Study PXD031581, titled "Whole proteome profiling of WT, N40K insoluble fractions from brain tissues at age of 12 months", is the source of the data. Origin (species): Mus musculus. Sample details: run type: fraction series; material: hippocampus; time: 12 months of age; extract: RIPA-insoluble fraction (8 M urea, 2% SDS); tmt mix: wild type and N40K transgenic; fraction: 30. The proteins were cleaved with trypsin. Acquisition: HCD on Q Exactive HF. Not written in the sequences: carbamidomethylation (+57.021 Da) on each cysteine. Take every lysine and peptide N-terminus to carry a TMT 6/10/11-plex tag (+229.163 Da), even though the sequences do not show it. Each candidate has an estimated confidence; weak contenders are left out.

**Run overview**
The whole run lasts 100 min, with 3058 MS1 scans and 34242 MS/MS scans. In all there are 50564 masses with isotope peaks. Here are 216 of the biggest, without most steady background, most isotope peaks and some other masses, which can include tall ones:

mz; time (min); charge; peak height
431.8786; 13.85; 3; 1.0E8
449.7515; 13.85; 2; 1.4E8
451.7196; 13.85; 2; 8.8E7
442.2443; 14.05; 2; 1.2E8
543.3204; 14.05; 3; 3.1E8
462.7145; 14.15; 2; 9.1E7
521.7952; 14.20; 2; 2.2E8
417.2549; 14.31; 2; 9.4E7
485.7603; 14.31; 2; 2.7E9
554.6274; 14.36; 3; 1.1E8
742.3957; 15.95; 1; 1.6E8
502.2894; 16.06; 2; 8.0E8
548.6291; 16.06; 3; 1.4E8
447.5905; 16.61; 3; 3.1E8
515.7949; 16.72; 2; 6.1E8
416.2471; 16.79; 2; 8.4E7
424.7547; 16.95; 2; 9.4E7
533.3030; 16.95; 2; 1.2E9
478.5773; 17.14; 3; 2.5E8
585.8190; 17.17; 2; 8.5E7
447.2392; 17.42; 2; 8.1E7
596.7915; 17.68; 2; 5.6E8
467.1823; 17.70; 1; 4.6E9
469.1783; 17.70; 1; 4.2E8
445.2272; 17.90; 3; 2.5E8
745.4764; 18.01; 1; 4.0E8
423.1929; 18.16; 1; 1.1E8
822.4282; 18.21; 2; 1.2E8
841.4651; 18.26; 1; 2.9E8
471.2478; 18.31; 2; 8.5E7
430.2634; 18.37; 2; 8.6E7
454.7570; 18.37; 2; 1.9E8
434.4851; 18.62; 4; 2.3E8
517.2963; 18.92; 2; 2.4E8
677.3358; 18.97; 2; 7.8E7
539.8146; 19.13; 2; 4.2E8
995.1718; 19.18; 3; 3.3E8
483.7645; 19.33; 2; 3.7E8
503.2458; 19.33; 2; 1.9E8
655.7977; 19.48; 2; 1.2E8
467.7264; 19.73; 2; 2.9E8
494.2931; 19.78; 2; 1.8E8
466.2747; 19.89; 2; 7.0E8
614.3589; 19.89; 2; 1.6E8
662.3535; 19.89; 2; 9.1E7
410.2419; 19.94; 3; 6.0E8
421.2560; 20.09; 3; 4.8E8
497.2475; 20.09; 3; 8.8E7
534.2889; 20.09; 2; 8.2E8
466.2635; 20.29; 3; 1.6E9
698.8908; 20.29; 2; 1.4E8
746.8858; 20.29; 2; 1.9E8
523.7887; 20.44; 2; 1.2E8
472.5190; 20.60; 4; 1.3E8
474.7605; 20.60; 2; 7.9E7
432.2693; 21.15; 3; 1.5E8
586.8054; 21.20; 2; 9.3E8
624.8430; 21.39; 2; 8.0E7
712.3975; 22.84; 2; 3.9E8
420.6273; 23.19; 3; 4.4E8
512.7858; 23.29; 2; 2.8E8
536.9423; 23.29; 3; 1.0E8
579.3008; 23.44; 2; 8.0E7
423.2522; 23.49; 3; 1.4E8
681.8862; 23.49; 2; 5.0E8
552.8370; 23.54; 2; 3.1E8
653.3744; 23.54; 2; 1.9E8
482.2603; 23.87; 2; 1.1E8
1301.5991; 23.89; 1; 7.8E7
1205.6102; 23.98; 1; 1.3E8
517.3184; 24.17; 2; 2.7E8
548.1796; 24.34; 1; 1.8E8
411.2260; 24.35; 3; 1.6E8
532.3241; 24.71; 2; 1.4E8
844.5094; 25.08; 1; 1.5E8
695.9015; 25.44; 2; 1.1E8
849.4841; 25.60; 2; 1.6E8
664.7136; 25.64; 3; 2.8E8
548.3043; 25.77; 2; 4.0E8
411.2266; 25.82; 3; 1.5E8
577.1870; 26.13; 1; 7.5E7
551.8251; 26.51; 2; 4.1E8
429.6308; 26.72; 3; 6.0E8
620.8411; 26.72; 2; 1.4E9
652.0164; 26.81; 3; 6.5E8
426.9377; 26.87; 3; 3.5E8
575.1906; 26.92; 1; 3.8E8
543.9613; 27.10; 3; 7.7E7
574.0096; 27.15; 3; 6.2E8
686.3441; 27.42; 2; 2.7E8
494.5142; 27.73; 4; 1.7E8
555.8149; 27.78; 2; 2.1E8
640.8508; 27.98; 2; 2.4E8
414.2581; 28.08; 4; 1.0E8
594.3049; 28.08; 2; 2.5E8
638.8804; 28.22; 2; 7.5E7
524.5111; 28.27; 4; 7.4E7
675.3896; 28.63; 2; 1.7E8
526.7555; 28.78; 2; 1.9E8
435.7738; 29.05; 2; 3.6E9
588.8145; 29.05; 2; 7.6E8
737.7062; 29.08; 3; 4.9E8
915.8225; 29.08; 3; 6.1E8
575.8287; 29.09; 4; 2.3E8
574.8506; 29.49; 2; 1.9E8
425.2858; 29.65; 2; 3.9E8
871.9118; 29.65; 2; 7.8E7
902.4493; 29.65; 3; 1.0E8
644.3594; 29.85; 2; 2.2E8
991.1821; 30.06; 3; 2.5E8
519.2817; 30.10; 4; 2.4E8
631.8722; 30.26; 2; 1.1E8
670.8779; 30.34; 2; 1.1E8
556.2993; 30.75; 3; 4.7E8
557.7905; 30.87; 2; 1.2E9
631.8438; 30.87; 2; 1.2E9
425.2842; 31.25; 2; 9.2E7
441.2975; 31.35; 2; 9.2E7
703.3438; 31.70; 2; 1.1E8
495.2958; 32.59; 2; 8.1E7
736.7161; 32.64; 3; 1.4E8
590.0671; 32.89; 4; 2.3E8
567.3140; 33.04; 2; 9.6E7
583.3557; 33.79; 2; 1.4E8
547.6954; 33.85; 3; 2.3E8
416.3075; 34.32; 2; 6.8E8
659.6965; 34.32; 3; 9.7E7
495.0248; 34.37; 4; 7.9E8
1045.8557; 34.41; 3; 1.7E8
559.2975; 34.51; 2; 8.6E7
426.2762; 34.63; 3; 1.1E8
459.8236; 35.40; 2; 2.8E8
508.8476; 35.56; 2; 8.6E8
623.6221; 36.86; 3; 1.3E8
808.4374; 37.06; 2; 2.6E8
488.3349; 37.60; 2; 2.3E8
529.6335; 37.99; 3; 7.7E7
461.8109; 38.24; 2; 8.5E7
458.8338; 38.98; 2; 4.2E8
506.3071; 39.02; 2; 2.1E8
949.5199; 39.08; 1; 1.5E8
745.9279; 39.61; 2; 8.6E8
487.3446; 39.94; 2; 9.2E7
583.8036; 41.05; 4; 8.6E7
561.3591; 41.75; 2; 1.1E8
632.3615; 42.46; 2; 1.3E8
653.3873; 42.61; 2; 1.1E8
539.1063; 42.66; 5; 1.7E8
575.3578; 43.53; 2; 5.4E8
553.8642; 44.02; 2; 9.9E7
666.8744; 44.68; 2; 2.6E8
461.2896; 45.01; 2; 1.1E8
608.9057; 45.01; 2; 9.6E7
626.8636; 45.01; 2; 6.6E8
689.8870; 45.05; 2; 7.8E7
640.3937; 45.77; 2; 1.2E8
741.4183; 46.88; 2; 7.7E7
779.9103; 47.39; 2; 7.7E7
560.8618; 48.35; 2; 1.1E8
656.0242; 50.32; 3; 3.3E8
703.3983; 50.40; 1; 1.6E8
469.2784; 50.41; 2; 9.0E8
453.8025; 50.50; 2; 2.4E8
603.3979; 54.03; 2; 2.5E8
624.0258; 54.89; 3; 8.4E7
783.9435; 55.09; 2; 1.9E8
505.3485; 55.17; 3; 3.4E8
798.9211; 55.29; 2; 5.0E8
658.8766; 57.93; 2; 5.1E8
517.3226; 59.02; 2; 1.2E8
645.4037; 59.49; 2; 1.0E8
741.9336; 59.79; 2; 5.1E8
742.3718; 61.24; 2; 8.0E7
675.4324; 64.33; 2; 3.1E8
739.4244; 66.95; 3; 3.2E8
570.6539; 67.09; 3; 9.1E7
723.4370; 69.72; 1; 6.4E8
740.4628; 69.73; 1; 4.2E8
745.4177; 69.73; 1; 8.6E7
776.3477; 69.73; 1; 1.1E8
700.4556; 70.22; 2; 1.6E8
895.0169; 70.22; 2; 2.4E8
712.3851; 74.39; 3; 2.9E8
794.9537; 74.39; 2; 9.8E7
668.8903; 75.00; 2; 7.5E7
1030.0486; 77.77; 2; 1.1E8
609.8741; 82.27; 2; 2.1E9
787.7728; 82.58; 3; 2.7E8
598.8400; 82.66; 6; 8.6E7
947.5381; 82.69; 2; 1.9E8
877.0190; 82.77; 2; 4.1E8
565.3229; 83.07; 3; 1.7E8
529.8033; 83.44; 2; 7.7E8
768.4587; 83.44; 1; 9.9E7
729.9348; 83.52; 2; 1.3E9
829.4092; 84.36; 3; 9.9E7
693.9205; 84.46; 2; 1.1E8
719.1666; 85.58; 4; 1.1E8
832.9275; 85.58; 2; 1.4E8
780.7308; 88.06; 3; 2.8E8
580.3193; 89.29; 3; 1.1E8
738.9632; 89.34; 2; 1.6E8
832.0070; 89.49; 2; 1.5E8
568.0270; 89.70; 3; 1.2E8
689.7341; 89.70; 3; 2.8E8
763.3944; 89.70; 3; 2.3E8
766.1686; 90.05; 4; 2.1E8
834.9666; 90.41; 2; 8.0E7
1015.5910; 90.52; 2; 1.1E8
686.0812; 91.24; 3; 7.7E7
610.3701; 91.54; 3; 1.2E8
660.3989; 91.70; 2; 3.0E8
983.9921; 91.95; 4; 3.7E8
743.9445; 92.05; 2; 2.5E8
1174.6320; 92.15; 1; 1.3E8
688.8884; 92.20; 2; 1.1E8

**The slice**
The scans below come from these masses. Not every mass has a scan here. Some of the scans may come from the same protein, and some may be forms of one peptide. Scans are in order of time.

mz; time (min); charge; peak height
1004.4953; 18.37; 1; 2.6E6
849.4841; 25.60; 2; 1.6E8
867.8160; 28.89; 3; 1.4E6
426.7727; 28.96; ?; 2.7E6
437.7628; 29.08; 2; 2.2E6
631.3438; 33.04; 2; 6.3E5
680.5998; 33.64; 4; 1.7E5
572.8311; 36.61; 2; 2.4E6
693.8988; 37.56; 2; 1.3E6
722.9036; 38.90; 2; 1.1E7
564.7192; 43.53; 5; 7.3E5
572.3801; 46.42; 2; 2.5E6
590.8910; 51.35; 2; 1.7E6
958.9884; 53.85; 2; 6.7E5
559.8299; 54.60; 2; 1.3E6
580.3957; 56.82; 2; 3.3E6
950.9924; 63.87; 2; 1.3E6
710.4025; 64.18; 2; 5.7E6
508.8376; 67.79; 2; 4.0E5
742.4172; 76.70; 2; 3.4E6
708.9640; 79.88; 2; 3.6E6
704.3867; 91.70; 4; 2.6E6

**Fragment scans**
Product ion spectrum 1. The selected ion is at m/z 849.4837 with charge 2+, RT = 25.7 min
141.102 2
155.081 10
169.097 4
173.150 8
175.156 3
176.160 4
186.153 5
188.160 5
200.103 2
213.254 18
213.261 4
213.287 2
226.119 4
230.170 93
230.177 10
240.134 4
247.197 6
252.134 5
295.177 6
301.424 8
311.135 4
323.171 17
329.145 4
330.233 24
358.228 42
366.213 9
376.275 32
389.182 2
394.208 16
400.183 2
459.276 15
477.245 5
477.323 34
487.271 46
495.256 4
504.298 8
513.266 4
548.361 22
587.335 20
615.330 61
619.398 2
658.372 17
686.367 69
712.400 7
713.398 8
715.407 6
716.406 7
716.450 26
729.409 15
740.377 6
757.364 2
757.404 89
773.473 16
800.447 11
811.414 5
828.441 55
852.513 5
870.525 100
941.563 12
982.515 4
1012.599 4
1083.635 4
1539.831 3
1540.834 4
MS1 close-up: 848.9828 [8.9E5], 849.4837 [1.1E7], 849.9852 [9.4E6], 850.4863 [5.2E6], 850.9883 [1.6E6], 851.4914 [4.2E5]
Peptide: QEQAAAPGPAATK 0.99
Protein: Cell cycle exit and neuronal differentiation protein 1 (Cend1, Q9JKC6)
What each peak is:
141.102 2 int AP-CO
155.081 10 int PG
169.097 4 int AP
173.150 8 ?
175.156 3 ?
176.160 4 ?
186.153 5 ?
188.160 5 ?
200.103 2 int QA
213.254 18 ?
213.261 4 ?
213.287 2 ?
226.119 4 int APG
230.170 93 tag ion
230.177 10 ?
240.134 4 int AAP
247.197 6 ?
252.134 5 int PGP
295.177 6 ?
301.424 8 ?
311.135 4 int EQA-H2O
323.171 17 int APGP
329.145 4 int EQA
330.233 24 a1
358.228 42 b1
366.213 9 ?
376.275 32 y1
389.182 2 ?
394.208 16 int PGPAA
400.183 2 int EQAA
459.276 15 a2
477.245 5 ?
477.323 34 y2
487.271 46 b2
495.256 4 int PGPAAT
504.298 8 ?
513.266 4 ?
548.361 22 y3
587.335 20 a3
615.330 61 b3
619.398 2 y4
658.372 17 a4
686.367 69 b4
712.400 7 ?
713.398 8 ?
715.407 6 ?
716.406 7 ?
716.450 26 y5
729.409 15 a5
740.377 6 b5-NH3
757.364 2 ?
757.404 89 b5
773.473 16 y6
800.447 11 a6
811.414 5 b6-NH3
828.441 55 b6
852.513 5 y7-H2O
870.525 100 y7
941.563 12 y8
982.515 4 b8
1012.599 4 y9
1083.635 4 y10
1539.831 3 ?
1540.834 4 ?

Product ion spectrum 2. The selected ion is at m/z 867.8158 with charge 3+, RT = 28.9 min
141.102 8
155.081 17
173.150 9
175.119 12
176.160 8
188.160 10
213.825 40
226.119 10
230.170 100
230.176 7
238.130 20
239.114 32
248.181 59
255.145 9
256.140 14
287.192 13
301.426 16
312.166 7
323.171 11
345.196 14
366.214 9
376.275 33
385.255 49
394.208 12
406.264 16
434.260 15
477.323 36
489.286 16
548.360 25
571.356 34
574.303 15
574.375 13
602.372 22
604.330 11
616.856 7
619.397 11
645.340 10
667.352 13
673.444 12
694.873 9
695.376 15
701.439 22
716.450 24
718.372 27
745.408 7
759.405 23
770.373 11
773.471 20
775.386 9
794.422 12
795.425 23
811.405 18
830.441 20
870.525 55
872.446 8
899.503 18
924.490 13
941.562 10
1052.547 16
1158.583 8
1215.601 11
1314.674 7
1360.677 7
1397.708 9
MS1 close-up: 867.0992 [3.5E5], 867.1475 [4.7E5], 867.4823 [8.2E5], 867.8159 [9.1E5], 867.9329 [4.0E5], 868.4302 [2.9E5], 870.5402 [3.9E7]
Peptide: DTQAEKQEQAAAPGPAATK with an M+2 precursor 0.95
Protein: Cell cycle exit and neuronal differentiation protein 1 (Cend1, Q9JKC6)
What each peak is:
141.102 8 ?
155.081 17 ?
173.150 9 ?
175.119 12 ?
176.160 8 ?
188.160 10 ?
213.825 40 ?
226.119 10 int APG
230.170 100 tag ion
230.176 7 ?
238.130 20 ?
239.114 32 ?
248.181 59 ?
255.145 9 ?
256.140 14 ?
287.192 13 ?
301.426 16 ?
312.166 7 ?
323.171 11 int APGP
345.196 14 b1
366.214 9 ?
376.275 33 y1
385.255 49 ?
394.208 12 int PGPAA
406.264 16 ?
434.260 15 ?
477.323 36 y2
489.286 16 ?
548.360 25 y3
571.356 34 ?
574.303 15 b3
574.375 13 ?
602.372 22 y4-NH3
604.330 11 ?
616.856 7 ?
619.397 11 y4
645.340 10 b4
667.352 13 ?
673.444 12 ?
694.873 9 b8(2+)
695.376 15 b8(2+) isotope
701.439 22 ?
716.450 24 y5
718.372 27 ?
745.408 7 ?
759.405 23 ?
770.373 11 ?
773.471 20 y6
775.386 9 ?
794.422 12 b10(2+)
795.425 23 ?
811.405 18 ?
830.441 20 ?
870.525 55 y7
872.446 8 ?
899.503 18 ?
924.490 13 ?
941.562 10 y8
1052.547 16 ?
1158.583 8 ?
1215.601 11 ?
1314.674 7 ?
1360.677 7 ?
1397.708 9 ?

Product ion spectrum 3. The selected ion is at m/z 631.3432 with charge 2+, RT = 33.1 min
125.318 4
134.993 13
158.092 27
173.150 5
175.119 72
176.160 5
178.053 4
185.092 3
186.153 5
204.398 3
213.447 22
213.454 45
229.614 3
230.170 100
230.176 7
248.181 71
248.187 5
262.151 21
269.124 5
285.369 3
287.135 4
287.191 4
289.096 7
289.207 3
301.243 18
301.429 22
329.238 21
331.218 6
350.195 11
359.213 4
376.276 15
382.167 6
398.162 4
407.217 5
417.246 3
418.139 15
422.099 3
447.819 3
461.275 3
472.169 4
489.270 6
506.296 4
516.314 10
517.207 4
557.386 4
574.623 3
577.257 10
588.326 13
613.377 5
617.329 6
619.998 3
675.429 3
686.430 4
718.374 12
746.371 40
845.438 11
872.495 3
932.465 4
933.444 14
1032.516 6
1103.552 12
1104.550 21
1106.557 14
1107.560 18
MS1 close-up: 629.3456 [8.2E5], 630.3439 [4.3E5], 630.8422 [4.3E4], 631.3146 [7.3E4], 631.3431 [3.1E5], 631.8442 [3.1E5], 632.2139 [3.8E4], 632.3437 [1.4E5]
Peptide: VCQEVLER 0.98
Protein: Rho-related BTB domain-containing protein 1 (Rhobtb1, Q9DAK3) (or a close relative)
What each peak is:
125.318 4 ?
134.993 13 ?
158.092 27 y1-NH3
173.150 5 ?
175.119 72 y1
176.160 5 ?
178.053 4 ?
185.092 3 ?
186.153 5 ?
204.398 3 ?
213.447 22 ?
213.454 45 ?
229.614 3 ?
230.170 100 tag ion
230.176 7 ?
248.181 71 ?
248.187 5 ?
262.151 21 ?
269.124 5 ?
285.369 3 ?
287.135 4 y2-NH3
287.191 4 ?
289.096 7 ?
289.207 3 ?
301.243 18 a1
301.429 22 ?
329.238 21 b1
331.218 6 ?
350.195 11 ?
359.213 4 ?
376.276 15 ?
382.167 6 ?
398.162 4 ?
407.217 5 ?
417.246 3 y3
418.139 15 int CQE
422.099 3 ?
447.819 3 ?
461.275 3 a2
472.169 4 ?
489.270 6 b2
506.296 4 ?
516.314 10 y4
517.207 4 int CQEV
557.386 4 ?
574.623 3 ?
577.257 10 ?
588.326 13 ?
613.377 5 ?
617.329 6 b3
619.998 3 ?
675.429 3 ?
686.430 4 ?
718.374 12 a4
746.371 40 b4
845.438 11 b5
872.495 3 ?
932.465 4 ?
933.444 14 y7
1032.516 6 ?
1103.552 12 ?
1104.550 21 ?
1106.557 14 ?
1107.560 18 ?

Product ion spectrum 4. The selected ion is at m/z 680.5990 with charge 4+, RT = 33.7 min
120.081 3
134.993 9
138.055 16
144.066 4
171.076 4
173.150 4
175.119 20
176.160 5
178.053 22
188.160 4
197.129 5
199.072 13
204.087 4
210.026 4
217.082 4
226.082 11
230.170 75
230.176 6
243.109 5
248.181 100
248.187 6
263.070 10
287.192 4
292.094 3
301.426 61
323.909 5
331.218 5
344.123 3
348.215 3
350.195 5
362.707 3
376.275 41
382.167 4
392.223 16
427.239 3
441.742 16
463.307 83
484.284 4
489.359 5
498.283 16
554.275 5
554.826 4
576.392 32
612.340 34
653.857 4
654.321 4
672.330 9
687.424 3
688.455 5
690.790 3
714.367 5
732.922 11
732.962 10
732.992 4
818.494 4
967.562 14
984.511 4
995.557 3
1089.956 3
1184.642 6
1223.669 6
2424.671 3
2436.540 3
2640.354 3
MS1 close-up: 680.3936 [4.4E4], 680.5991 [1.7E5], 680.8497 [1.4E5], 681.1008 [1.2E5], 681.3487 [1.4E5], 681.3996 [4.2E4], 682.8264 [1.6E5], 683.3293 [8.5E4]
Peptide: RSHNASIIDM(ox)GEESENQLSK 0.99
Protein: Calcium-dependent secretion activator 1 (Cadps, Q80TJ1)
What each peak is:
120.081 3 ?
134.993 9 ?
138.055 16 ?
144.066 4 ?
171.076 4 ?
173.150 4 ?
175.119 20 ?
176.160 5 ?
178.053 22 ?
188.160 4 ?
197.129 5 ?
199.072 13 ?
204.087 4 ?
210.026 4 ?
217.082 4 ?
226.082 11 ?
230.170 75 tag ion
230.176 6 ?
243.109 5 ?
248.181 100 ?
248.187 6 ?
263.070 10 ?
287.192 4 ?
292.094 3 ?
301.426 61 ?
323.909 5 ?
331.218 5 ?
344.123 3 ?
348.215 3 ?
350.195 5 ?
362.707 3 b4(2+)
376.275 41 y1
382.167 4 ?
392.223 16 ?
427.239 3 ?
441.742 16 b6(2+)
463.307 83 y2
484.284 4 ?
489.359 5 ?
498.283 16 b7(2+)
554.275 5 ?
554.826 4 b8(2+)
576.392 32 y3
612.340 34 b9(2+)
653.857 4 ?
654.321 4 ?
672.330 9 ?
687.424 3 y4-NH3
688.455 5 ?
690.790 3 ?
714.367 5 b11(2+)
732.922 11 ?
732.962 10 ?
732.992 4 ?
818.494 4 y5
967.562 14 a7
984.511 4 ?
995.557 3 b7
1089.956 3 ?
1184.642 6 ?
1223.669 6 b9
2424.671 3 ?
2436.540 3 ?
2640.354 3 ?

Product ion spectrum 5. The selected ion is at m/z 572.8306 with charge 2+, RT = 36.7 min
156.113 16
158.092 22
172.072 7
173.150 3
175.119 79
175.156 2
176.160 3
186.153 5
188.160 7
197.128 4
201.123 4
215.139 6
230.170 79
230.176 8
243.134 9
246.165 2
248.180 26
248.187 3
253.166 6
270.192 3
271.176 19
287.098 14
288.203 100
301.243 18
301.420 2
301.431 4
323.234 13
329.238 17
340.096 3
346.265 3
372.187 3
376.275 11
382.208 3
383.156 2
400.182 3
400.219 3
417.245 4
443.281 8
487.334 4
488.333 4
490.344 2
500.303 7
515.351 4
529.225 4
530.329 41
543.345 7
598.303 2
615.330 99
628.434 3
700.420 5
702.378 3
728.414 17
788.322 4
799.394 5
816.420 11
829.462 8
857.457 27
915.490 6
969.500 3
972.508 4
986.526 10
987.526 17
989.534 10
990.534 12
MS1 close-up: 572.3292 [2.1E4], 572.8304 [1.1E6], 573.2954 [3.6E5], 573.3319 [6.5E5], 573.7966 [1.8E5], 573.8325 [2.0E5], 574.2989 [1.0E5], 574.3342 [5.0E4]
Peptide: VNGDIEIR 0.99
Protein: Synapsin-3 (Syn3, Q8JZP2)
What each peak is:
156.113 16 ?
158.092 22 y1-NH3
172.072 7 int NG
173.150 3 ?
175.119 79 y1
175.156 2 ?
176.160 3 ?
186.153 5 ?
188.160 7 ?
197.128 4 ?
201.123 4 ?
215.139 6 int IE-CO
230.170 79 tag ion
230.176 8 ?
243.134 9 int IE
246.165 2 ?
248.180 26 ?
248.187 3 ?
253.166 6 ?
270.192 3 y2-H2O
271.176 19 y2-NH3
287.098 14 int NGD
288.203 100 y2
301.243 18 a1
301.420 2 ?
301.431 4 ?
323.234 13 ?
329.238 17 b1
340.096 3 ?
346.265 3 ?
372.187 3 ?
376.275 11 ?
382.208 3 ?
383.156 2 ?
400.182 3 int NGDI
400.219 3 y3-NH3
417.245 4 y3
443.281 8 b2
487.334 4 ?
488.333 4 ?
490.344 2 ?
500.303 7 b3
515.351 4 ?
529.225 4 ?
530.329 41 y4
543.345 7 ?
598.303 2 b4-NH3
615.330 99 b4
628.434 3 ?
700.420 5 a5
702.378 3 y6
728.414 17 b5
788.322 4 ?
799.394 5 y7-NH3
816.420 11 y7
829.462 8 a6
857.457 27 b6
915.490 6 ?
969.500 3 ?
972.508 4 ?
986.526 10 ?
987.526 17 ?
989.534 10 ?
990.534 12 ?

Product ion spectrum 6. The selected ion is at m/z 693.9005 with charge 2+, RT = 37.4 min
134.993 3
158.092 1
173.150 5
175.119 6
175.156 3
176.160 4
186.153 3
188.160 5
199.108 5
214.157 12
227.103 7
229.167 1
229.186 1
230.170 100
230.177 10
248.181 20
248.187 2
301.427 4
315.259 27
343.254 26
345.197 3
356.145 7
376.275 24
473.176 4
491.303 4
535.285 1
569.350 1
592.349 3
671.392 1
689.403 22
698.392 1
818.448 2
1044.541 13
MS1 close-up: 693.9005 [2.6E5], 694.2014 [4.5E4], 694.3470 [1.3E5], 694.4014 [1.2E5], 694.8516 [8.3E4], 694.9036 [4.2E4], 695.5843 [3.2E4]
Peptide: IPEEPTDK 0.99
Protein: Muscular LMNA-interacting protein (Mlip, Q5FW52)
What each peak is:
134.993 3 ?
158.092 1 ?
173.150 5 ?
175.119 6 ?
175.156 3 ?
176.160 4 ?
186.153 3 ?
188.160 5 ?
199.108 5 ?
214.157 12 ?
227.103 7 ?
229.167 1 ?
229.186 1 ?
230.170 100 tag ion
230.177 10 ?
248.181 20 ?
248.187 2 ?
301.427 4 ?
315.259 27 a1
343.254 26 b1
345.197 3 ?
356.145 7 int PEE
376.275 24 y1
473.176 4 ?
491.303 4 y2
535.285 1 ?
569.350 1 b3
592.349 3 y3
671.392 1 y4-H2O
689.403 22 y4
698.392 1 b4
818.448 2 y5
1044.541 13 y7

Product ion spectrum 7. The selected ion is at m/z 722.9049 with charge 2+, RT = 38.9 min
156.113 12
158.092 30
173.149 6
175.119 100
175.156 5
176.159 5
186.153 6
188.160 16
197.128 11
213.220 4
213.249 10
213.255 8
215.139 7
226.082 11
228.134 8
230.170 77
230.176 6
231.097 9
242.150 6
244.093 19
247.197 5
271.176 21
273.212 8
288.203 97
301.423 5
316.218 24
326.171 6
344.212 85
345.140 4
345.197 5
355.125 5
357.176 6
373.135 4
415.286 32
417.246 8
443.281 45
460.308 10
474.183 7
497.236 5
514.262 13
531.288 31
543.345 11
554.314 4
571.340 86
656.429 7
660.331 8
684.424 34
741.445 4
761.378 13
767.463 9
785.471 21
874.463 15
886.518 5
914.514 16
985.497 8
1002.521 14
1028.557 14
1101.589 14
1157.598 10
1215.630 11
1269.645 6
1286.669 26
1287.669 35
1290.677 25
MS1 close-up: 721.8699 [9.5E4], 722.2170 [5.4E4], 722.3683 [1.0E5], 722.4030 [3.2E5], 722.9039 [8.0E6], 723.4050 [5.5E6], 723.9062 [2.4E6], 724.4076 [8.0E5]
Peptide: NVQLTENEIR 0.99
Protein: Serine/threonine-protein phosphatase PP1-alpha catalytic subunit (Ppp1ca, P62137)
What each peak is:
156.113 12 ?
158.092 30 y1-NH3
173.149 6 ?
175.119 100 y1
175.156 5 ?
176.159 5 ?
186.153 6 ?
188.160 16 ?
197.128 11 int LT-H2O
213.220 4 ?
213.249 10 ?
213.255 8 ?
215.139 7 int LT
226.082 11 int EN-H2O
228.134 8 int VQ
230.170 77 tag ion
230.176 6 ?
231.097 9 int TE
242.150 6 int QL
244.093 19 int EN
247.197 5 ?
271.176 21 y2-NH3
273.212 8 ?
288.203 97 y2
301.423 5 ?
316.218 24 a1
326.171 6 ?
344.212 85 b1
345.140 4 int TEN
345.197 5 ?
355.125 5 int ENE-H2O
357.176 6 int NEI
373.135 4 int ENE
415.286 32 a2
417.246 8 y3
443.281 45 b2
460.308 10 ?
474.183 7 int TENE
497.236 5 ?
514.262 13 y4-NH3
531.288 31 y4
543.345 11 a3
554.314 4 b3-NH3
571.340 86 b3
656.429 7 a4
660.331 8 y5
684.424 34 b4
741.445 4 ?
761.378 13 y6
767.463 9 b5-H2O
785.471 21 b5
874.463 15 y7
886.518 5 a6
914.514 16 b6
985.497 8 y8-NH3
1002.521 14 y8
1028.557 14 b7
1101.589 14 y9
1157.598 10 b8
1215.630 11 ?
1269.645 6 ?
1286.669 26 ?
1287.669 35 ?
1290.677 25 ?

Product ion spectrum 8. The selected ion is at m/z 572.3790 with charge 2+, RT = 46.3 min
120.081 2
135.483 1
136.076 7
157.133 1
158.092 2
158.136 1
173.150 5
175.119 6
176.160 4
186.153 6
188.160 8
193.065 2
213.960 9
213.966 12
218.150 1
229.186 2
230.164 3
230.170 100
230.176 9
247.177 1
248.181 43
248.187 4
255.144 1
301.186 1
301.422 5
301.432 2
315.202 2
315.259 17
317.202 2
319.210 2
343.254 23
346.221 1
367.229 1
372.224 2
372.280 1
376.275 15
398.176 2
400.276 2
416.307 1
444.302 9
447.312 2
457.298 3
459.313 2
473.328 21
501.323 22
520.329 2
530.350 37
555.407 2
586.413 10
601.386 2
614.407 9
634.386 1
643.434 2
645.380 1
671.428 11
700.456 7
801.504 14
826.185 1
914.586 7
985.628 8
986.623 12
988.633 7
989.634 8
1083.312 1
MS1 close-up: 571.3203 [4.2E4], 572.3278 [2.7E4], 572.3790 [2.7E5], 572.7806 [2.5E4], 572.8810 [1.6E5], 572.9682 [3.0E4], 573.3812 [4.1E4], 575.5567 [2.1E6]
Peptide: LTGIGPK 0.99
Protein: Calmodulin-regulated spectrin-associated protein 2 (Camsap2, Q8C1B1)
What each peak is:
120.081 2 ?
135.483 1 ?
136.076 7 ?
157.133 1 ?
158.092 2 ?
158.136 1 ?
173.150 5 ?
175.119 6 ?
176.160 4 ?
186.153 6 ?
188.160 8 ?
193.065 2 ?
213.960 9 ?
213.966 12 ?
218.150 1 ?
229.186 2 ?
230.164 3 ?
230.170 100 tag ion
230.176 9 ?
247.177 1 ?
248.181 43 ?
248.187 4 ?
255.144 1 ?
301.186 1 ?
301.422 5 ?
301.432 2 ?
315.202 2 ?
315.259 17 a1
317.202 2 ?
319.210 2 ?
343.254 23 b1
346.221 1 ?
367.229 1 ?
372.224 2 ?
372.280 1 ?
376.275 15 y1
398.176 2 ?
400.276 2 ?
416.307 1 a2
444.302 9 b2
447.312 2 ?
457.298 3 ?
459.313 2 ?
473.328 21 y2
501.323 22 b3
520.329 2 ?
530.350 37 y3
555.407 2 ?
586.413 10 a4
601.386 2 ?
614.407 9 b4
634.386 1 ?
643.434 2 y4
645.380 1 ?
671.428 11 b5
700.456 7 y5
801.504 14 y6
826.185 1 ?
914.586 7 ?
985.628 8 ?
986.623 12 ?
988.633 7 ?
989.634 8 ?
1083.312 1 ?

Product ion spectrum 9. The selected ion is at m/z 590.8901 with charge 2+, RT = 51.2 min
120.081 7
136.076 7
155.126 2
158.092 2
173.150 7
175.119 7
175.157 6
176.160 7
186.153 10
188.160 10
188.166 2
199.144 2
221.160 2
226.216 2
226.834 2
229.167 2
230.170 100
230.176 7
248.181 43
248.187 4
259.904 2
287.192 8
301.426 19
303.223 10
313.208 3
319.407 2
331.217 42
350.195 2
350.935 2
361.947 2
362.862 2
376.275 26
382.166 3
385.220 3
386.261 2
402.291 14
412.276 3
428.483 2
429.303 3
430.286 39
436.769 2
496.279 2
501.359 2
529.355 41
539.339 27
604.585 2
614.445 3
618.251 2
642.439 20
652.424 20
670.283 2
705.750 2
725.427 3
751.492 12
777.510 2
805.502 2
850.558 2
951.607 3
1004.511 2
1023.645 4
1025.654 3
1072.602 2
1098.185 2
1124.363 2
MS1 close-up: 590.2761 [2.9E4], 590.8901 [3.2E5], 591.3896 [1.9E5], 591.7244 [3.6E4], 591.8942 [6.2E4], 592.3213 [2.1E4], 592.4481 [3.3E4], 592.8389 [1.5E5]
Peptide: TVPIPLRR 0.30
Protein: Receptor (calcitonin) activity modifying protein 2 (Ramp2, E9Q0S5), if the peptide is right
What each peak is:
120.081 7 ?
136.076 7 ?
155.126 2 ?
158.092 2 y1-NH3
173.150 7 ?
175.119 7 y1
175.157 6 ?
176.160 7 ?
186.153 10 ?
188.160 10 ?
188.166 2 ?
199.144 2 ?
221.160 2 ?
226.216 2 ?
226.834 2 ?
229.167 2 ?
230.170 100 tag ion
230.176 7 ?
248.181 43 ?
248.187 4 ?
259.904 2 ?
287.192 8 ?
301.426 19 ?
303.223 10 a1
313.208 3 y2-H2O
319.407 2 ?
331.217 42 b1
350.195 2 ?
350.935 2 ?
361.947 2 ?
362.862 2 ?
376.275 26 ?
382.166 3 ?
385.220 3 ?
386.261 2 ?
402.291 14 a2
412.276 3 b2-H2O
428.483 2 ?
429.303 3 ?
430.286 39 b2
436.769 2 ?
496.279 2 ?
501.359 2 ?
529.355 41 ?
539.339 27 ?
604.585 2 ?
614.445 3 ?
618.251 2 ?
642.439 20 ?
652.424 20 ?
670.283 2 ?
705.750 2 ?
725.427 3 ?
751.492 12 y6
777.510 2 ?
805.502 2 ?
850.558 2 b6
951.607 3 ?
1004.511 2 ?
1023.645 4 ?
1025.654 3 ?
1072.602 2 ?
1098.185 2 ?
1124.363 2 ?

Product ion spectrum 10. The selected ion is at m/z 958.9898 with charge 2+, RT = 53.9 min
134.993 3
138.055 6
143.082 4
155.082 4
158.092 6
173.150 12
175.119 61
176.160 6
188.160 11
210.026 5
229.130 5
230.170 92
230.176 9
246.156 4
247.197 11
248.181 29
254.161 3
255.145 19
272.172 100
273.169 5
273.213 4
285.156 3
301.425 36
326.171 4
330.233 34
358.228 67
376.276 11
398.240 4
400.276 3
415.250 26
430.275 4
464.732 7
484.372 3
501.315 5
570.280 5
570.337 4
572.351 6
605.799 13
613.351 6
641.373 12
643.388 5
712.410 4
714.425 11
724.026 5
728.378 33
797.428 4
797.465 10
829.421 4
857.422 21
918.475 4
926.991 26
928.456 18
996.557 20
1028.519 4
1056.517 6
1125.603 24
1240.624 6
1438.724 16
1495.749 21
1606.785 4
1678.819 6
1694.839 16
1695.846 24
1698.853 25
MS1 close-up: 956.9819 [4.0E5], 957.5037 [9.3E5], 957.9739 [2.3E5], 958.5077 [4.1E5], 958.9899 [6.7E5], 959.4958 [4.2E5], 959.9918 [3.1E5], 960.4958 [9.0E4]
Peptide: QGPTDEAQM(ox)AAAAALAR 0.99
Protein: UBX domain-containing protein 6 (Ubxn6, Q99PL6)
What each peak is:
134.993 3 ?
138.055 6 ?
143.082 4 ?
155.082 4 ?
158.092 6 y1-NH3
173.150 12 ?
175.119 61 y1
176.160 6 ?
188.160 11 ?
210.026 5 ?
229.130 5 y2-NH3
230.170 92 tag ion
230.176 9 ?
246.156 4 y2
247.197 11 ?
248.181 29 ?
254.161 3 ?
255.145 19 ?
272.172 100 ?
273.169 5 ?
273.213 4 ?
285.156 3 int AAAA
301.425 36 ?
326.171 4 ?
330.233 34 a1
358.228 67 b1
376.276 11 ?
398.240 4 ?
400.276 3 ?
415.250 26 b2
430.275 4 y4
464.732 7 ?
484.372 3 ?
501.315 5 y5
570.280 5 ?
570.337 4 ?
572.351 6 y6
605.799 13 ?
613.351 6 b4
641.373 12 ?
643.388 5 y7
712.410 4 ?
714.425 11 y8
724.026 5 ?
728.378 33 b5
797.428 4 ?
797.465 10 y9-CH4SO
829.421 4 a6
857.422 21 b6
918.475 4 ?
926.991 26 parent-CH4SO(2+)
928.456 18 b7
996.557 20 y11-CH4SO
1028.519 4 a8
1056.517 6 b8
1125.603 24 y12-CH4SO
1240.624 6 y13-CH4SO
1438.724 16 y15-CH4SO
1495.749 21 y16-CH4SO
1606.785 4 ?
1678.819 6 ?
1694.839 16 ?
1695.846 24 ?
1698.853 25 ?

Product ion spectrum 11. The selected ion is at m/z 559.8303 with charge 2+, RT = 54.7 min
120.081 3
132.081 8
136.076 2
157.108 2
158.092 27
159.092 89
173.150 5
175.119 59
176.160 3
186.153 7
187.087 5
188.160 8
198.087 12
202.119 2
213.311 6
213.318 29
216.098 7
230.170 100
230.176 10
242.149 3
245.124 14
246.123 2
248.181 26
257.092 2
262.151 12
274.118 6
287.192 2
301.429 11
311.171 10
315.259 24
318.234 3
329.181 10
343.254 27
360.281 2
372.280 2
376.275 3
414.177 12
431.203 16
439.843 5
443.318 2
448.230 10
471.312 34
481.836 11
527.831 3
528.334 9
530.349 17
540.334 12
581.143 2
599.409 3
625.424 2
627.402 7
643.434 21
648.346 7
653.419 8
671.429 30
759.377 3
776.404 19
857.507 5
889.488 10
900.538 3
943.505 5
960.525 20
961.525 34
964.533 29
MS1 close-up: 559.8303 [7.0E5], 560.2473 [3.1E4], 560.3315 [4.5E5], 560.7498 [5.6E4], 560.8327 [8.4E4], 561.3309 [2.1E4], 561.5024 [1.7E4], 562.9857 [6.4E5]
Peptide: IQSIWSR 0.98
Protein: Histone deacetylase 5 (Hdac5, Q9Z2V6) (or a close relative)
What each peak is:
120.081 3 ?
132.081 8 ?
136.076 2 ?
157.108 2 y1-H2O
158.092 27 y1-NH3
159.092 89 Imm-W
173.150 5 ?
175.119 59 y1
176.160 3 ?
186.153 7 ?
187.087 5 ?
188.160 8 ?
198.087 12 int QS-H2O
202.119 2 ?
213.311 6 ?
213.318 29 ?
216.098 7 int QS
230.170 100 tag ion
230.176 10 ?
242.149 3 ?
245.124 14 y2-NH3
246.123 2 int WS-CO
248.181 26 ?
257.092 2 ?
262.151 12 y2
274.118 6 int WS
287.192 2 ?
301.429 11 ?
311.171 10 int QSI-H2O
315.259 24 a1
318.234 3 ?
329.181 10 int QSI
343.254 27 b1
360.281 2 ?
372.280 2 ?
376.275 3 ?
414.177 12 ?
431.203 16 y3-NH3
439.843 5 ?
443.318 2 a2
448.230 10 y3
471.312 34 b2
481.836 11 ?
527.831 3 ?
528.334 9 ?
530.349 17 a3
540.334 12 b3-H2O
581.143 2 ?
599.409 3 ?
625.424 2 ?
627.402 7 ?
643.434 21 a4
648.346 7 y5
653.419 8 b4-H2O
671.429 30 b4
759.377 3 y6-NH3
776.404 19 y6
857.507 5 b5
889.488 10 ?
900.538 3 ?
943.505 5 ?
960.525 20 ?
961.525 34 ?
964.533 29 ?

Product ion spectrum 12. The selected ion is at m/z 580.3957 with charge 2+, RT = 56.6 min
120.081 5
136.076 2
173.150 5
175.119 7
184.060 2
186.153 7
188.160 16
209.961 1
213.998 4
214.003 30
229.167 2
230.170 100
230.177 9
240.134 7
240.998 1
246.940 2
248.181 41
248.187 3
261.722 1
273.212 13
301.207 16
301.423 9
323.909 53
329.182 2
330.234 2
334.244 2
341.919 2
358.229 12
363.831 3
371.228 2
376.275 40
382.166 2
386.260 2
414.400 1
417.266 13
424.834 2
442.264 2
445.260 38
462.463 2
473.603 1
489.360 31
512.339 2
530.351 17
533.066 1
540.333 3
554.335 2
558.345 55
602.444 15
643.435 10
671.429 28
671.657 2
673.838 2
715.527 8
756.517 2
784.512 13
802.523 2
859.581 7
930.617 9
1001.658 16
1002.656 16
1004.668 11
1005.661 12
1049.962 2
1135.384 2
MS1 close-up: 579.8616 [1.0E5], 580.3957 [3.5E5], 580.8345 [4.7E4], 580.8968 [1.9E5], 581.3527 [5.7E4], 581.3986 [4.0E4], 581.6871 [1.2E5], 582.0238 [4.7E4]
Peptide: AGSLILK 0.95
Protein: Calmodulin-regulated spectrin-associated protein 2 (Camsap2, Q8C1B1)
What each peak is:
120.081 5 ?
136.076 2 ?
173.150 5 ?
175.119 7 ?
184.060 2 ?
186.153 7 ?
188.160 16 ?
209.961 1 ?
213.998 4 ?
214.003 30 ?
229.167 2 ?
230.170 100 tag ion
230.177 9 ?
240.134 7 ?
240.998 1 ?
246.940 2 ?
248.181 41 ?
248.187 3 ?
261.722 1 ?
273.212 13 a1
301.207 16 b1
301.423 9 ?
323.909 53 ?
329.182 2 ?
330.234 2 a2
334.244 2 ?
341.919 2 ?
358.229 12 b2
363.831 3 ?
371.228 2 int GSLI
376.275 40 y1
382.166 2 ?
386.260 2 ?
414.400 1 ?
417.266 13 a3
424.834 2 ?
442.264 2 ?
445.260 38 b3
462.463 2 ?
473.603 1 ?
489.360 31 y2
512.339 2 ?
530.351 17 a4
533.066 1 ?
540.333 3 b4-H2O
554.335 2 ?
558.345 55 b4
602.444 15 y3
643.435 10 a5
671.429 28 b5
671.657 2 ?
673.838 2 ?
715.527 8 y4
756.517 2 a6
784.512 13 b6
802.523 2 ?
859.581 7 y6
930.617 9 ?
1001.658 16 ?
1002.656 16 ?
1004.668 11 ?
1005.661 12 ?
1049.962 2 ?
1135.384 2 ?

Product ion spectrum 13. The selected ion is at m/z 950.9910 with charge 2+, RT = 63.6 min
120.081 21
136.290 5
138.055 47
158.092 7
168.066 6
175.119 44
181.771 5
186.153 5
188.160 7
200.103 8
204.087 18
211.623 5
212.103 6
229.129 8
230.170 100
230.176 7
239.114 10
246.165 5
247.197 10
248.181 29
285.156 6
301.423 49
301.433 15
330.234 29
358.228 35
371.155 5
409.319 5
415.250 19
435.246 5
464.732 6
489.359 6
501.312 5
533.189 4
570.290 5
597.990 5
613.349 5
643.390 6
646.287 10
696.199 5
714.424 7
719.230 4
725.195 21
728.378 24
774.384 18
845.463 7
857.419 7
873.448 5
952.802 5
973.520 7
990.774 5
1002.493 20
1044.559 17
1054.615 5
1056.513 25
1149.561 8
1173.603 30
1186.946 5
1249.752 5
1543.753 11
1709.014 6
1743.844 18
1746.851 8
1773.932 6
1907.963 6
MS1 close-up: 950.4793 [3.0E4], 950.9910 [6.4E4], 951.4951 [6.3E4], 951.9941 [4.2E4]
Compared with scan 10, the neutral mass is about 16.00 Da lighter. Shared peaks include scan 10's b4, b5, b6, b8, y1, y5, y7 and y8.
Peptide: QGPTDEAQMAAAAALAR 0.99
Protein: UBX domain-containing protein 6 (Ubxn6, Q99PL6)
What each peak is:
120.081 21 ?
136.290 5 ?
138.055 47 ?
158.092 7 y1-NH3
168.066 6 ?
175.119 44 y1
181.771 5 ?
186.153 5 ?
188.160 7 ?
200.103 8 ?
204.087 18 ?
211.623 5 ?
212.103 6 ?
229.129 8 y2-NH3
230.170 100 tag ion
230.176 7 ?
239.114 10 ?
246.165 5 ?
247.197 10 ?
248.181 29 ?
285.156 6 int AAAA
301.423 49 ?
301.433 15 ?
330.234 29 a1
358.228 35 b1
371.155 5 int GPTD
409.319 5 ?
415.250 19 b2
435.246 5 ?
464.732 6 ?
489.359 6 ?
501.312 5 y5
533.189 4 ?
570.290 5 ?
597.990 5 ?
613.349 5 b4
643.390 6 y7
646.287 10 ?
696.199 5 ?
714.424 7 y8
719.230 4 ?
725.195 21 ?
728.378 24 b5
774.384 18 ?
845.463 7 y9
857.419 7 b6
873.448 5 ?
952.802 5 ?
973.520 7 y10
990.774 5 ?
1002.493 20 ?
1044.559 17 y11
1054.615 5 ?
1056.513 25 b8
1149.561 8 ?
1173.603 30 y12
1186.946 5 ?
1249.752 5 ?
1543.753 11 y16
1709.014 6 ?
1743.844 18 ?
1746.851 8 ?
1773.932 6 ?
1907.963 6 ?

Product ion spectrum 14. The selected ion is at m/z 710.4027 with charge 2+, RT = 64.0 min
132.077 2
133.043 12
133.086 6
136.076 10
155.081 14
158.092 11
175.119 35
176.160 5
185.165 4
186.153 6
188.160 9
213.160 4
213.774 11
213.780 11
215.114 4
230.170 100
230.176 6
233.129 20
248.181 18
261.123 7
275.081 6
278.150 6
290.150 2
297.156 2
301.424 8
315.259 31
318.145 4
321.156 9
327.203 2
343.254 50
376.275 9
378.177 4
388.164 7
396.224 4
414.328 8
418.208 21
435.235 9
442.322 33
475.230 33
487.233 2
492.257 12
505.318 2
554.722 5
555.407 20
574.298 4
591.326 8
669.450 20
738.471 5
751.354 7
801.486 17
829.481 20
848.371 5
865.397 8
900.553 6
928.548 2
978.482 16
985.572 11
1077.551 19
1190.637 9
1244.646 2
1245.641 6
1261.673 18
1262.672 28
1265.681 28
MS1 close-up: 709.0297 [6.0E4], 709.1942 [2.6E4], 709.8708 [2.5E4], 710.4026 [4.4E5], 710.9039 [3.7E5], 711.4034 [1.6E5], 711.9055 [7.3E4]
Peptide: LVLNCVGPYR 0.99
Protein: Saccharopine dehydrogenase-like oxidoreductase (Sccpdh, Q8R127)
What each peak is:
132.077 2 ?
133.043 12 Imm-C(cam)
133.086 6 ?
136.076 10 Imm-Y
155.081 14 int GP
158.092 11 y1-NH3
175.119 35 y1
176.160 5 ?
185.165 4 int VL-CO
186.153 6 ?
188.160 9 ?
213.160 4 int VL
213.774 11 ?
213.780 11 ?
215.114 4 ?
230.170 100 tag ion
230.176 6 ?
233.129 20 int PY-CO
248.181 18 ?
261.123 7 int PY
275.081 6 int NC
278.150 6 ?
290.150 2 ?
297.156 2 ?
301.424 8 ?
315.259 31 a1
318.145 4 int GPY
321.156 9 y2-NH3
327.203 2 int VLN
343.254 50 b1
376.275 9 ?
378.177 4 ?
388.164 7 int LNC
396.224 4 ?
414.328 8 a2
418.208 21 y3-NH3
435.235 9 y3
442.322 33 b2
475.230 33 y4-NH3
487.233 2 int VLNC
492.257 12 y4
505.318 2 ?
554.722 5 ?
555.407 20 b3
574.298 4 y5-NH3
591.326 8 y5
669.450 20 b4
738.471 5 ?
751.354 7 y6
801.486 17 a5
829.481 20 b5
848.371 5 y7-NH3
865.397 8 y7
900.553 6 a6
928.548 2 b6
978.482 16 y8
985.572 11 b7
1077.551 19 y9
1190.637 9 ?
1244.646 2 ?
1245.641 6 ?
1261.673 18 ?
1262.672 28 ?
1265.681 28 ?

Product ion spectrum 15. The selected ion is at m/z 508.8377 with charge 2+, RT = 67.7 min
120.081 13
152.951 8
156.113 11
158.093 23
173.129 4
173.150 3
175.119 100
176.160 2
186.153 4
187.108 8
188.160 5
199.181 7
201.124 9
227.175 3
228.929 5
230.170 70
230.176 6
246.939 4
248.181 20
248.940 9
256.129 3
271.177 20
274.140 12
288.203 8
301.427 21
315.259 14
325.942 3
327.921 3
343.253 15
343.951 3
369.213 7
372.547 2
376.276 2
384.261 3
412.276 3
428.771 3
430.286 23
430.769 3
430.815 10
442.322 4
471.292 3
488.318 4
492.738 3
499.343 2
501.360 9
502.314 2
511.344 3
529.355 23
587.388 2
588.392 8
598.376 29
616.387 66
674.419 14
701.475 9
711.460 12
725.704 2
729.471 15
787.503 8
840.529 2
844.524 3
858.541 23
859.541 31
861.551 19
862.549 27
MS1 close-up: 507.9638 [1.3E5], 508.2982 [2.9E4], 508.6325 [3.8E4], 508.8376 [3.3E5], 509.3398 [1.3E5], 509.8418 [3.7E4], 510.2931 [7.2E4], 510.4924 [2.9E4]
Peptide: LSVSLLR 0.95
Protein: Intraflagellar transport protein 172 homolog (Ift172, Q6VH22) (or a close relative)
What each peak is:
120.081 13 ?
152.951 8 ?
156.113 11 ?
158.093 23 y1-NH3
173.129 4 int SL-CO
173.150 3 ?
175.119 100 y1
176.160 2 ?
186.153 4 ?
187.108 8 int SV
188.160 5 ?
199.181 7 int LL-CO
201.124 9 int SL
227.175 3 int LL
228.929 5 ?
230.170 70 tag ion
230.176 6 ?
246.939 4 ?
248.181 20 ?
248.940 9 ?
256.129 3 int SVS-H2O
271.177 20 y2-NH3
274.140 12 int SVS
288.203 8 y2
301.427 21 ?
315.259 14 a1
325.942 3 ?
327.921 3 ?
343.253 15 b1
343.951 3 ?
369.213 7 ?
372.547 2 ?
376.276 2 ?
384.261 3 y3-NH3
412.276 3 b2-H2O
428.771 3 ?
430.286 23 b2
430.769 3 ?
430.815 10 ?
442.322 4 ?
471.292 3 y4-NH3
488.318 4 y4
492.738 3 ?
499.343 2 ?
501.360 9 a3
502.314 2 ?
511.344 3 b3-H2O
529.355 23 b3
587.388 2 y5
588.392 8 a4
598.376 29 b4-H2O
616.387 66 b4
674.419 14 y6
701.475 9 a5
711.460 12 b5-H2O
725.704 2 ?
729.471 15 b5
787.503 8 ?
840.529 2 ?
844.524 3 ?
858.541 23 ?
859.541 31 ?
861.551 19 ?
862.549 27 ?

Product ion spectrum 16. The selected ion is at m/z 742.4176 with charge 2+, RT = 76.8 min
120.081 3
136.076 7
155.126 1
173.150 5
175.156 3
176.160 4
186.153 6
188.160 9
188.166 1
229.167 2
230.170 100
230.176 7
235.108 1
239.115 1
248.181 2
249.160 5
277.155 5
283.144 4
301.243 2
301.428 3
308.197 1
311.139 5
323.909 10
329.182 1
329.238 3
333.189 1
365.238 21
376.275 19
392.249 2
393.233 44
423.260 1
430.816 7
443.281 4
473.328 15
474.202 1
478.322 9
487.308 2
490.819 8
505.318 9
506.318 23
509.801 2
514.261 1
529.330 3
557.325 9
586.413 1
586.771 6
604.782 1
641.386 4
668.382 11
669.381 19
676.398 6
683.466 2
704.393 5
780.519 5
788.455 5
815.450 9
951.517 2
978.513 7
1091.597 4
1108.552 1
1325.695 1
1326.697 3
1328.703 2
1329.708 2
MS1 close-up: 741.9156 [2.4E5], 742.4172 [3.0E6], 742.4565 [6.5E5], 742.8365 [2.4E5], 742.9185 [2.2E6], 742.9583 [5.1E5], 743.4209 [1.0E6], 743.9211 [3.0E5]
Peptide: YIYFYEK 0.99
Protein: Vacuolar protein sorting-associated protein 35 (Vps35, Q9EQH3)
What each peak is:
120.081 3 Imm-F
136.076 7 Imm-Y
155.126 1 ?
173.150 5 ?
175.156 3 ?
176.160 4 ?
186.153 6 ?
188.160 9 ?
188.166 1 ?
229.167 2 ?
230.170 100 tag ion
230.176 7 ?
235.108 1 ?
239.115 1 ?
248.181 2 ?
249.160 5 int IY-CO
277.155 5 int IY
283.144 4 int YF-CO
301.243 2 ?
301.428 3 ?
308.197 1 ?
311.139 5 int YF
323.909 10 ?
329.182 1 ?
329.238 3 ?
333.189 1 ?
365.238 21 a1
376.275 19 y1
392.249 2 ?
393.233 44 b1
423.260 1 ?
430.816 7 ?
443.281 4 ?
473.328 15 ?
474.202 1 int YFY
478.322 9 a2
487.308 2 y2-H2O
490.819 8 ?
505.318 9 y2
506.318 23 b2
509.801 2 ?
514.261 1 ?
529.330 3 ?
557.325 9 ?
586.413 1 ?
586.771 6 ?
604.782 1 ?
641.386 4 a3
668.382 11 y3
669.381 19 b3
676.398 6 ?
683.466 2 ?
704.393 5 ?
780.519 5 ?
788.455 5 ?
815.450 9 y4
951.517 2 ?
978.513 7 y5
1091.597 4 y6
1108.552 1 b6
1325.695 1 ?
1326.697 3 ?
1328.703 2 ?
1329.708 2 ?
Probably mixed in: VNNFPPLPK (2+), giving b2 443.281, y2 473.328, b3 557.325, y3 586.413, y4 683.466, b4 704.393, y5 780.519

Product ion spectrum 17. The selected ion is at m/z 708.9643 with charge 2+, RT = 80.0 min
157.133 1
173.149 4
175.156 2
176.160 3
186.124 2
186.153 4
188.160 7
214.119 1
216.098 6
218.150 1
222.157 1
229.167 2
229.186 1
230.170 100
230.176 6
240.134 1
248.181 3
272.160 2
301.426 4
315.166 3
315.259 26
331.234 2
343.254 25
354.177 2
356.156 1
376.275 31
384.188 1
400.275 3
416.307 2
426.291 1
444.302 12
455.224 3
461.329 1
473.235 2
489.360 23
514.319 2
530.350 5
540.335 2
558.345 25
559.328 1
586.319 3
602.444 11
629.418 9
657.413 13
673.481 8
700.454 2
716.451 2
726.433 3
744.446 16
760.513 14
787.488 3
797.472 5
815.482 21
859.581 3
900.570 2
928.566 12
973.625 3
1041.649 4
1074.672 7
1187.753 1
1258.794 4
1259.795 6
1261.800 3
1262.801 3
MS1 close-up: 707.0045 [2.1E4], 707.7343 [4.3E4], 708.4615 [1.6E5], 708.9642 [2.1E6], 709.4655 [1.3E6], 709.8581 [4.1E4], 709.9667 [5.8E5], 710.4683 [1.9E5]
Peptide: ITNVSAIIK 0.90
What each peak is:
157.133 1 ?
173.149 4 ?
175.156 2 ?
176.160 3 ?
186.124 2 int NV-CO
186.153 4 ?
188.160 7 ?
214.119 1 int NV
216.098 6 int TN
218.150 1 ?
222.157 1 ?
229.167 2 ?
229.186 1 ?
230.170 100 tag ion
230.176 6 ?
240.134 1 ?
248.181 3 ?
272.160 2 int SAI
301.426 4 ?
315.166 3 int TNV
315.259 26 a1
331.234 2 ?
343.254 25 b1
354.177 2 ?
356.156 1 ?
376.275 31 y1
384.188 1 ?
400.275 3 ?
416.307 2 a2
426.291 1 b2-H2O
444.302 12 b2
455.224 3 ?
461.329 1 ?
473.235 2 ?
489.360 23 y2
514.319 2 ?
530.350 5 a3
540.335 2 b3-H2O
558.345 25 b3
559.328 1 ?
586.319 3 ?
602.444 11 y3
629.418 9 a4
657.413 13 b4
673.481 8 y4
700.454 2 parent-NH3(2+)
716.451 2 a5
726.433 3 b5-H2O
744.446 16 b5
760.513 14 y5
787.488 3 a6
797.472 5 b6-H2O
815.482 21 b6
859.581 3 y6
900.570 2 a7
928.566 12 b7
973.625 3 y7
1041.649 4 b8
1074.672 7 y8
1187.753 1 ?
1258.794 4 ?
1259.795 6 ?
1261.800 3 ?
1262.801 3 ?

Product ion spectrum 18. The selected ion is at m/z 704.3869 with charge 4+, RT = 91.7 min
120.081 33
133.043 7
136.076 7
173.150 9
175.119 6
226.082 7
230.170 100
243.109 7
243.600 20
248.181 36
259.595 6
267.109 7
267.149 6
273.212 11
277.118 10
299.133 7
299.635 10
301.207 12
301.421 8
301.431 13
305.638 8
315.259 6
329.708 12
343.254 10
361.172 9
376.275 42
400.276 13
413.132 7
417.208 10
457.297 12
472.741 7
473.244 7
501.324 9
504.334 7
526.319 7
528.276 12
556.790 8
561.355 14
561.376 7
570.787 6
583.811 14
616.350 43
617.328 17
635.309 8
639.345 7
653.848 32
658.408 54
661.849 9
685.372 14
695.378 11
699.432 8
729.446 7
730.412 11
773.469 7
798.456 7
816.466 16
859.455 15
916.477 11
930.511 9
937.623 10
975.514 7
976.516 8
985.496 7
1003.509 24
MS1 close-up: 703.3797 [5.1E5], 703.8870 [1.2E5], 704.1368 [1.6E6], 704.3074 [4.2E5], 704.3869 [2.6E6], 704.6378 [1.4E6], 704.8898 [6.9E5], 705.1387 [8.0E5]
Peptide: INCLEGSHEFFEAIGFKK with an M+1 precursor 0.99
Protein: UBX domain-containing protein 6 (Ubxn6, Q99PL6)
What each peak is:
120.081 33 Imm-F
133.043 7 Imm-C(cam)
136.076 7 ?
173.150 9 ?
175.119 6 ?
226.082 7 ?
230.170 100 tag ion
243.109 7 ?
243.600 20 ?
248.181 36 ?
259.595 6 ?
267.109 7 ?
267.149 6 ?
273.212 11 ?
277.118 10 ?
299.133 7 ?
299.635 10 ?
301.207 12 ?
301.421 8 ?
301.431 13 ?
305.638 8 ?
315.259 6 a1
329.708 12 ?
343.254 10 b1
361.172 9 ?
376.275 42 y1
400.276 13 ?
413.132 7 ?
417.208 10 ?
457.297 12 b2
472.741 7 ?
473.244 7 ?
501.324 9 ?
504.334 7 ?
526.319 7 ?
528.276 12 ?
556.790 8 ?
561.355 14 ?
561.376 7 y6(2+)
570.787 6 b8(2+)
583.811 14 ?
616.350 43 ?
617.328 17 b3
635.309 8 b9(2+)
639.345 7 ?
653.848 32 ?
658.408 54 ?
661.849 9 ?
685.372 14 ?
695.378 11 y14(3+)
699.432 8 y8(2+)
729.446 7 ?
730.412 11 b4
773.469 7 ?
798.456 7 ?
816.466 16 ?
859.455 15 b5
916.477 11 b6
930.511 9 ?
937.623 10 y4
975.514 7 a7
976.516 8 a7 isotope
985.496 7 b7-H2O
1003.509 24 b7

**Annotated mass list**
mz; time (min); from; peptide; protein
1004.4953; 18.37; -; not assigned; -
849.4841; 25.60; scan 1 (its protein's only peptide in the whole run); QEQAAAPGPAATK; Cend1 (rests on one peptide)
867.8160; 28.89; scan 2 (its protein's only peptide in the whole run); DTQAEKQEQAAAPGPAATK with an M+2 precursor; Cend1 (rests on one peptide)
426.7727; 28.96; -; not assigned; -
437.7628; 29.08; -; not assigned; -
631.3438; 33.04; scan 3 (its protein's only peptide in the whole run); VCQEVLER; Rhobtb1 (or a close relative) (rests on one peptide)
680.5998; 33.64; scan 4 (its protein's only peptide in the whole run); RSHNASIIDM(ox)GEESENQLSK; Cadps (rests on one peptide)
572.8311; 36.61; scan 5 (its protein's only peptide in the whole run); VNGDIEIR; Syn3 (rests on one peptide)
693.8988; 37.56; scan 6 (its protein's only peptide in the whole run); IPEEPTDK; Mlip (rests on one peptide)
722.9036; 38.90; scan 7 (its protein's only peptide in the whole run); NVQLTENEIR; Ppp1ca (rests on one peptide)
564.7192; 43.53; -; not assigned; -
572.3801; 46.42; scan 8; LTGIGPK; Camsap2
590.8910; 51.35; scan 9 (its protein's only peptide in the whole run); TVPIPLRR (only a guess); Ramp2, if the peptide is right (rests on one peptide)
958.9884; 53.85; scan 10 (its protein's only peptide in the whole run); QGPTDEAQM(ox)AAAAALAR; Ubxn6 (rests on one peptide)
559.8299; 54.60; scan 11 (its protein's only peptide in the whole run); IQSIWSR; Hdac5 (or a close relative) (rests on one peptide)
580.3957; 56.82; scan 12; AGSLILK; Camsap2
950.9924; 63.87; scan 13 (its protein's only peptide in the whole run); QGPTDEAQMAAAAALAR; Ubxn6 (rests on one peptide)
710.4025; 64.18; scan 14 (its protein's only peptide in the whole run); LVLNCVGPYR; Sccpdh (rests on one peptide)
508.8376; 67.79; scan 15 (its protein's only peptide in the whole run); LSVSLLR; Ift172 (or a close relative) (rests on one peptide)
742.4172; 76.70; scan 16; YIYFYEK; Vps35
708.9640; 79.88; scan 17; ITNVSAIIK; -
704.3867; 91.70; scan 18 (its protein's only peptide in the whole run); INCLEGSHEFFEAIGFKK with an M+1 precursor; Ubxn6 (rests on one peptide)

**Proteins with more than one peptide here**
- Scans 1 and 2: 2 peptides of Cell cycle exit and neuronal differentiation protein 1 (Cend1, Q9JKC6). These scans cover residues 43-61 of its 149 residues.
- Scans 8 and 12: 2 peptides of Calmodulin-regulated spectrin-associated protein 2 (Camsap2, Q8C1B1). These scans cover residues 84-90 and 1397-1403 of its 1461 residues.
- Scans 10, 13 and 18: 2 peptides of UBX domain-containing protein 6 (Ubxn6, Q99PL6). These scans cover residues 46-62 and 208-225 of its 442 residues.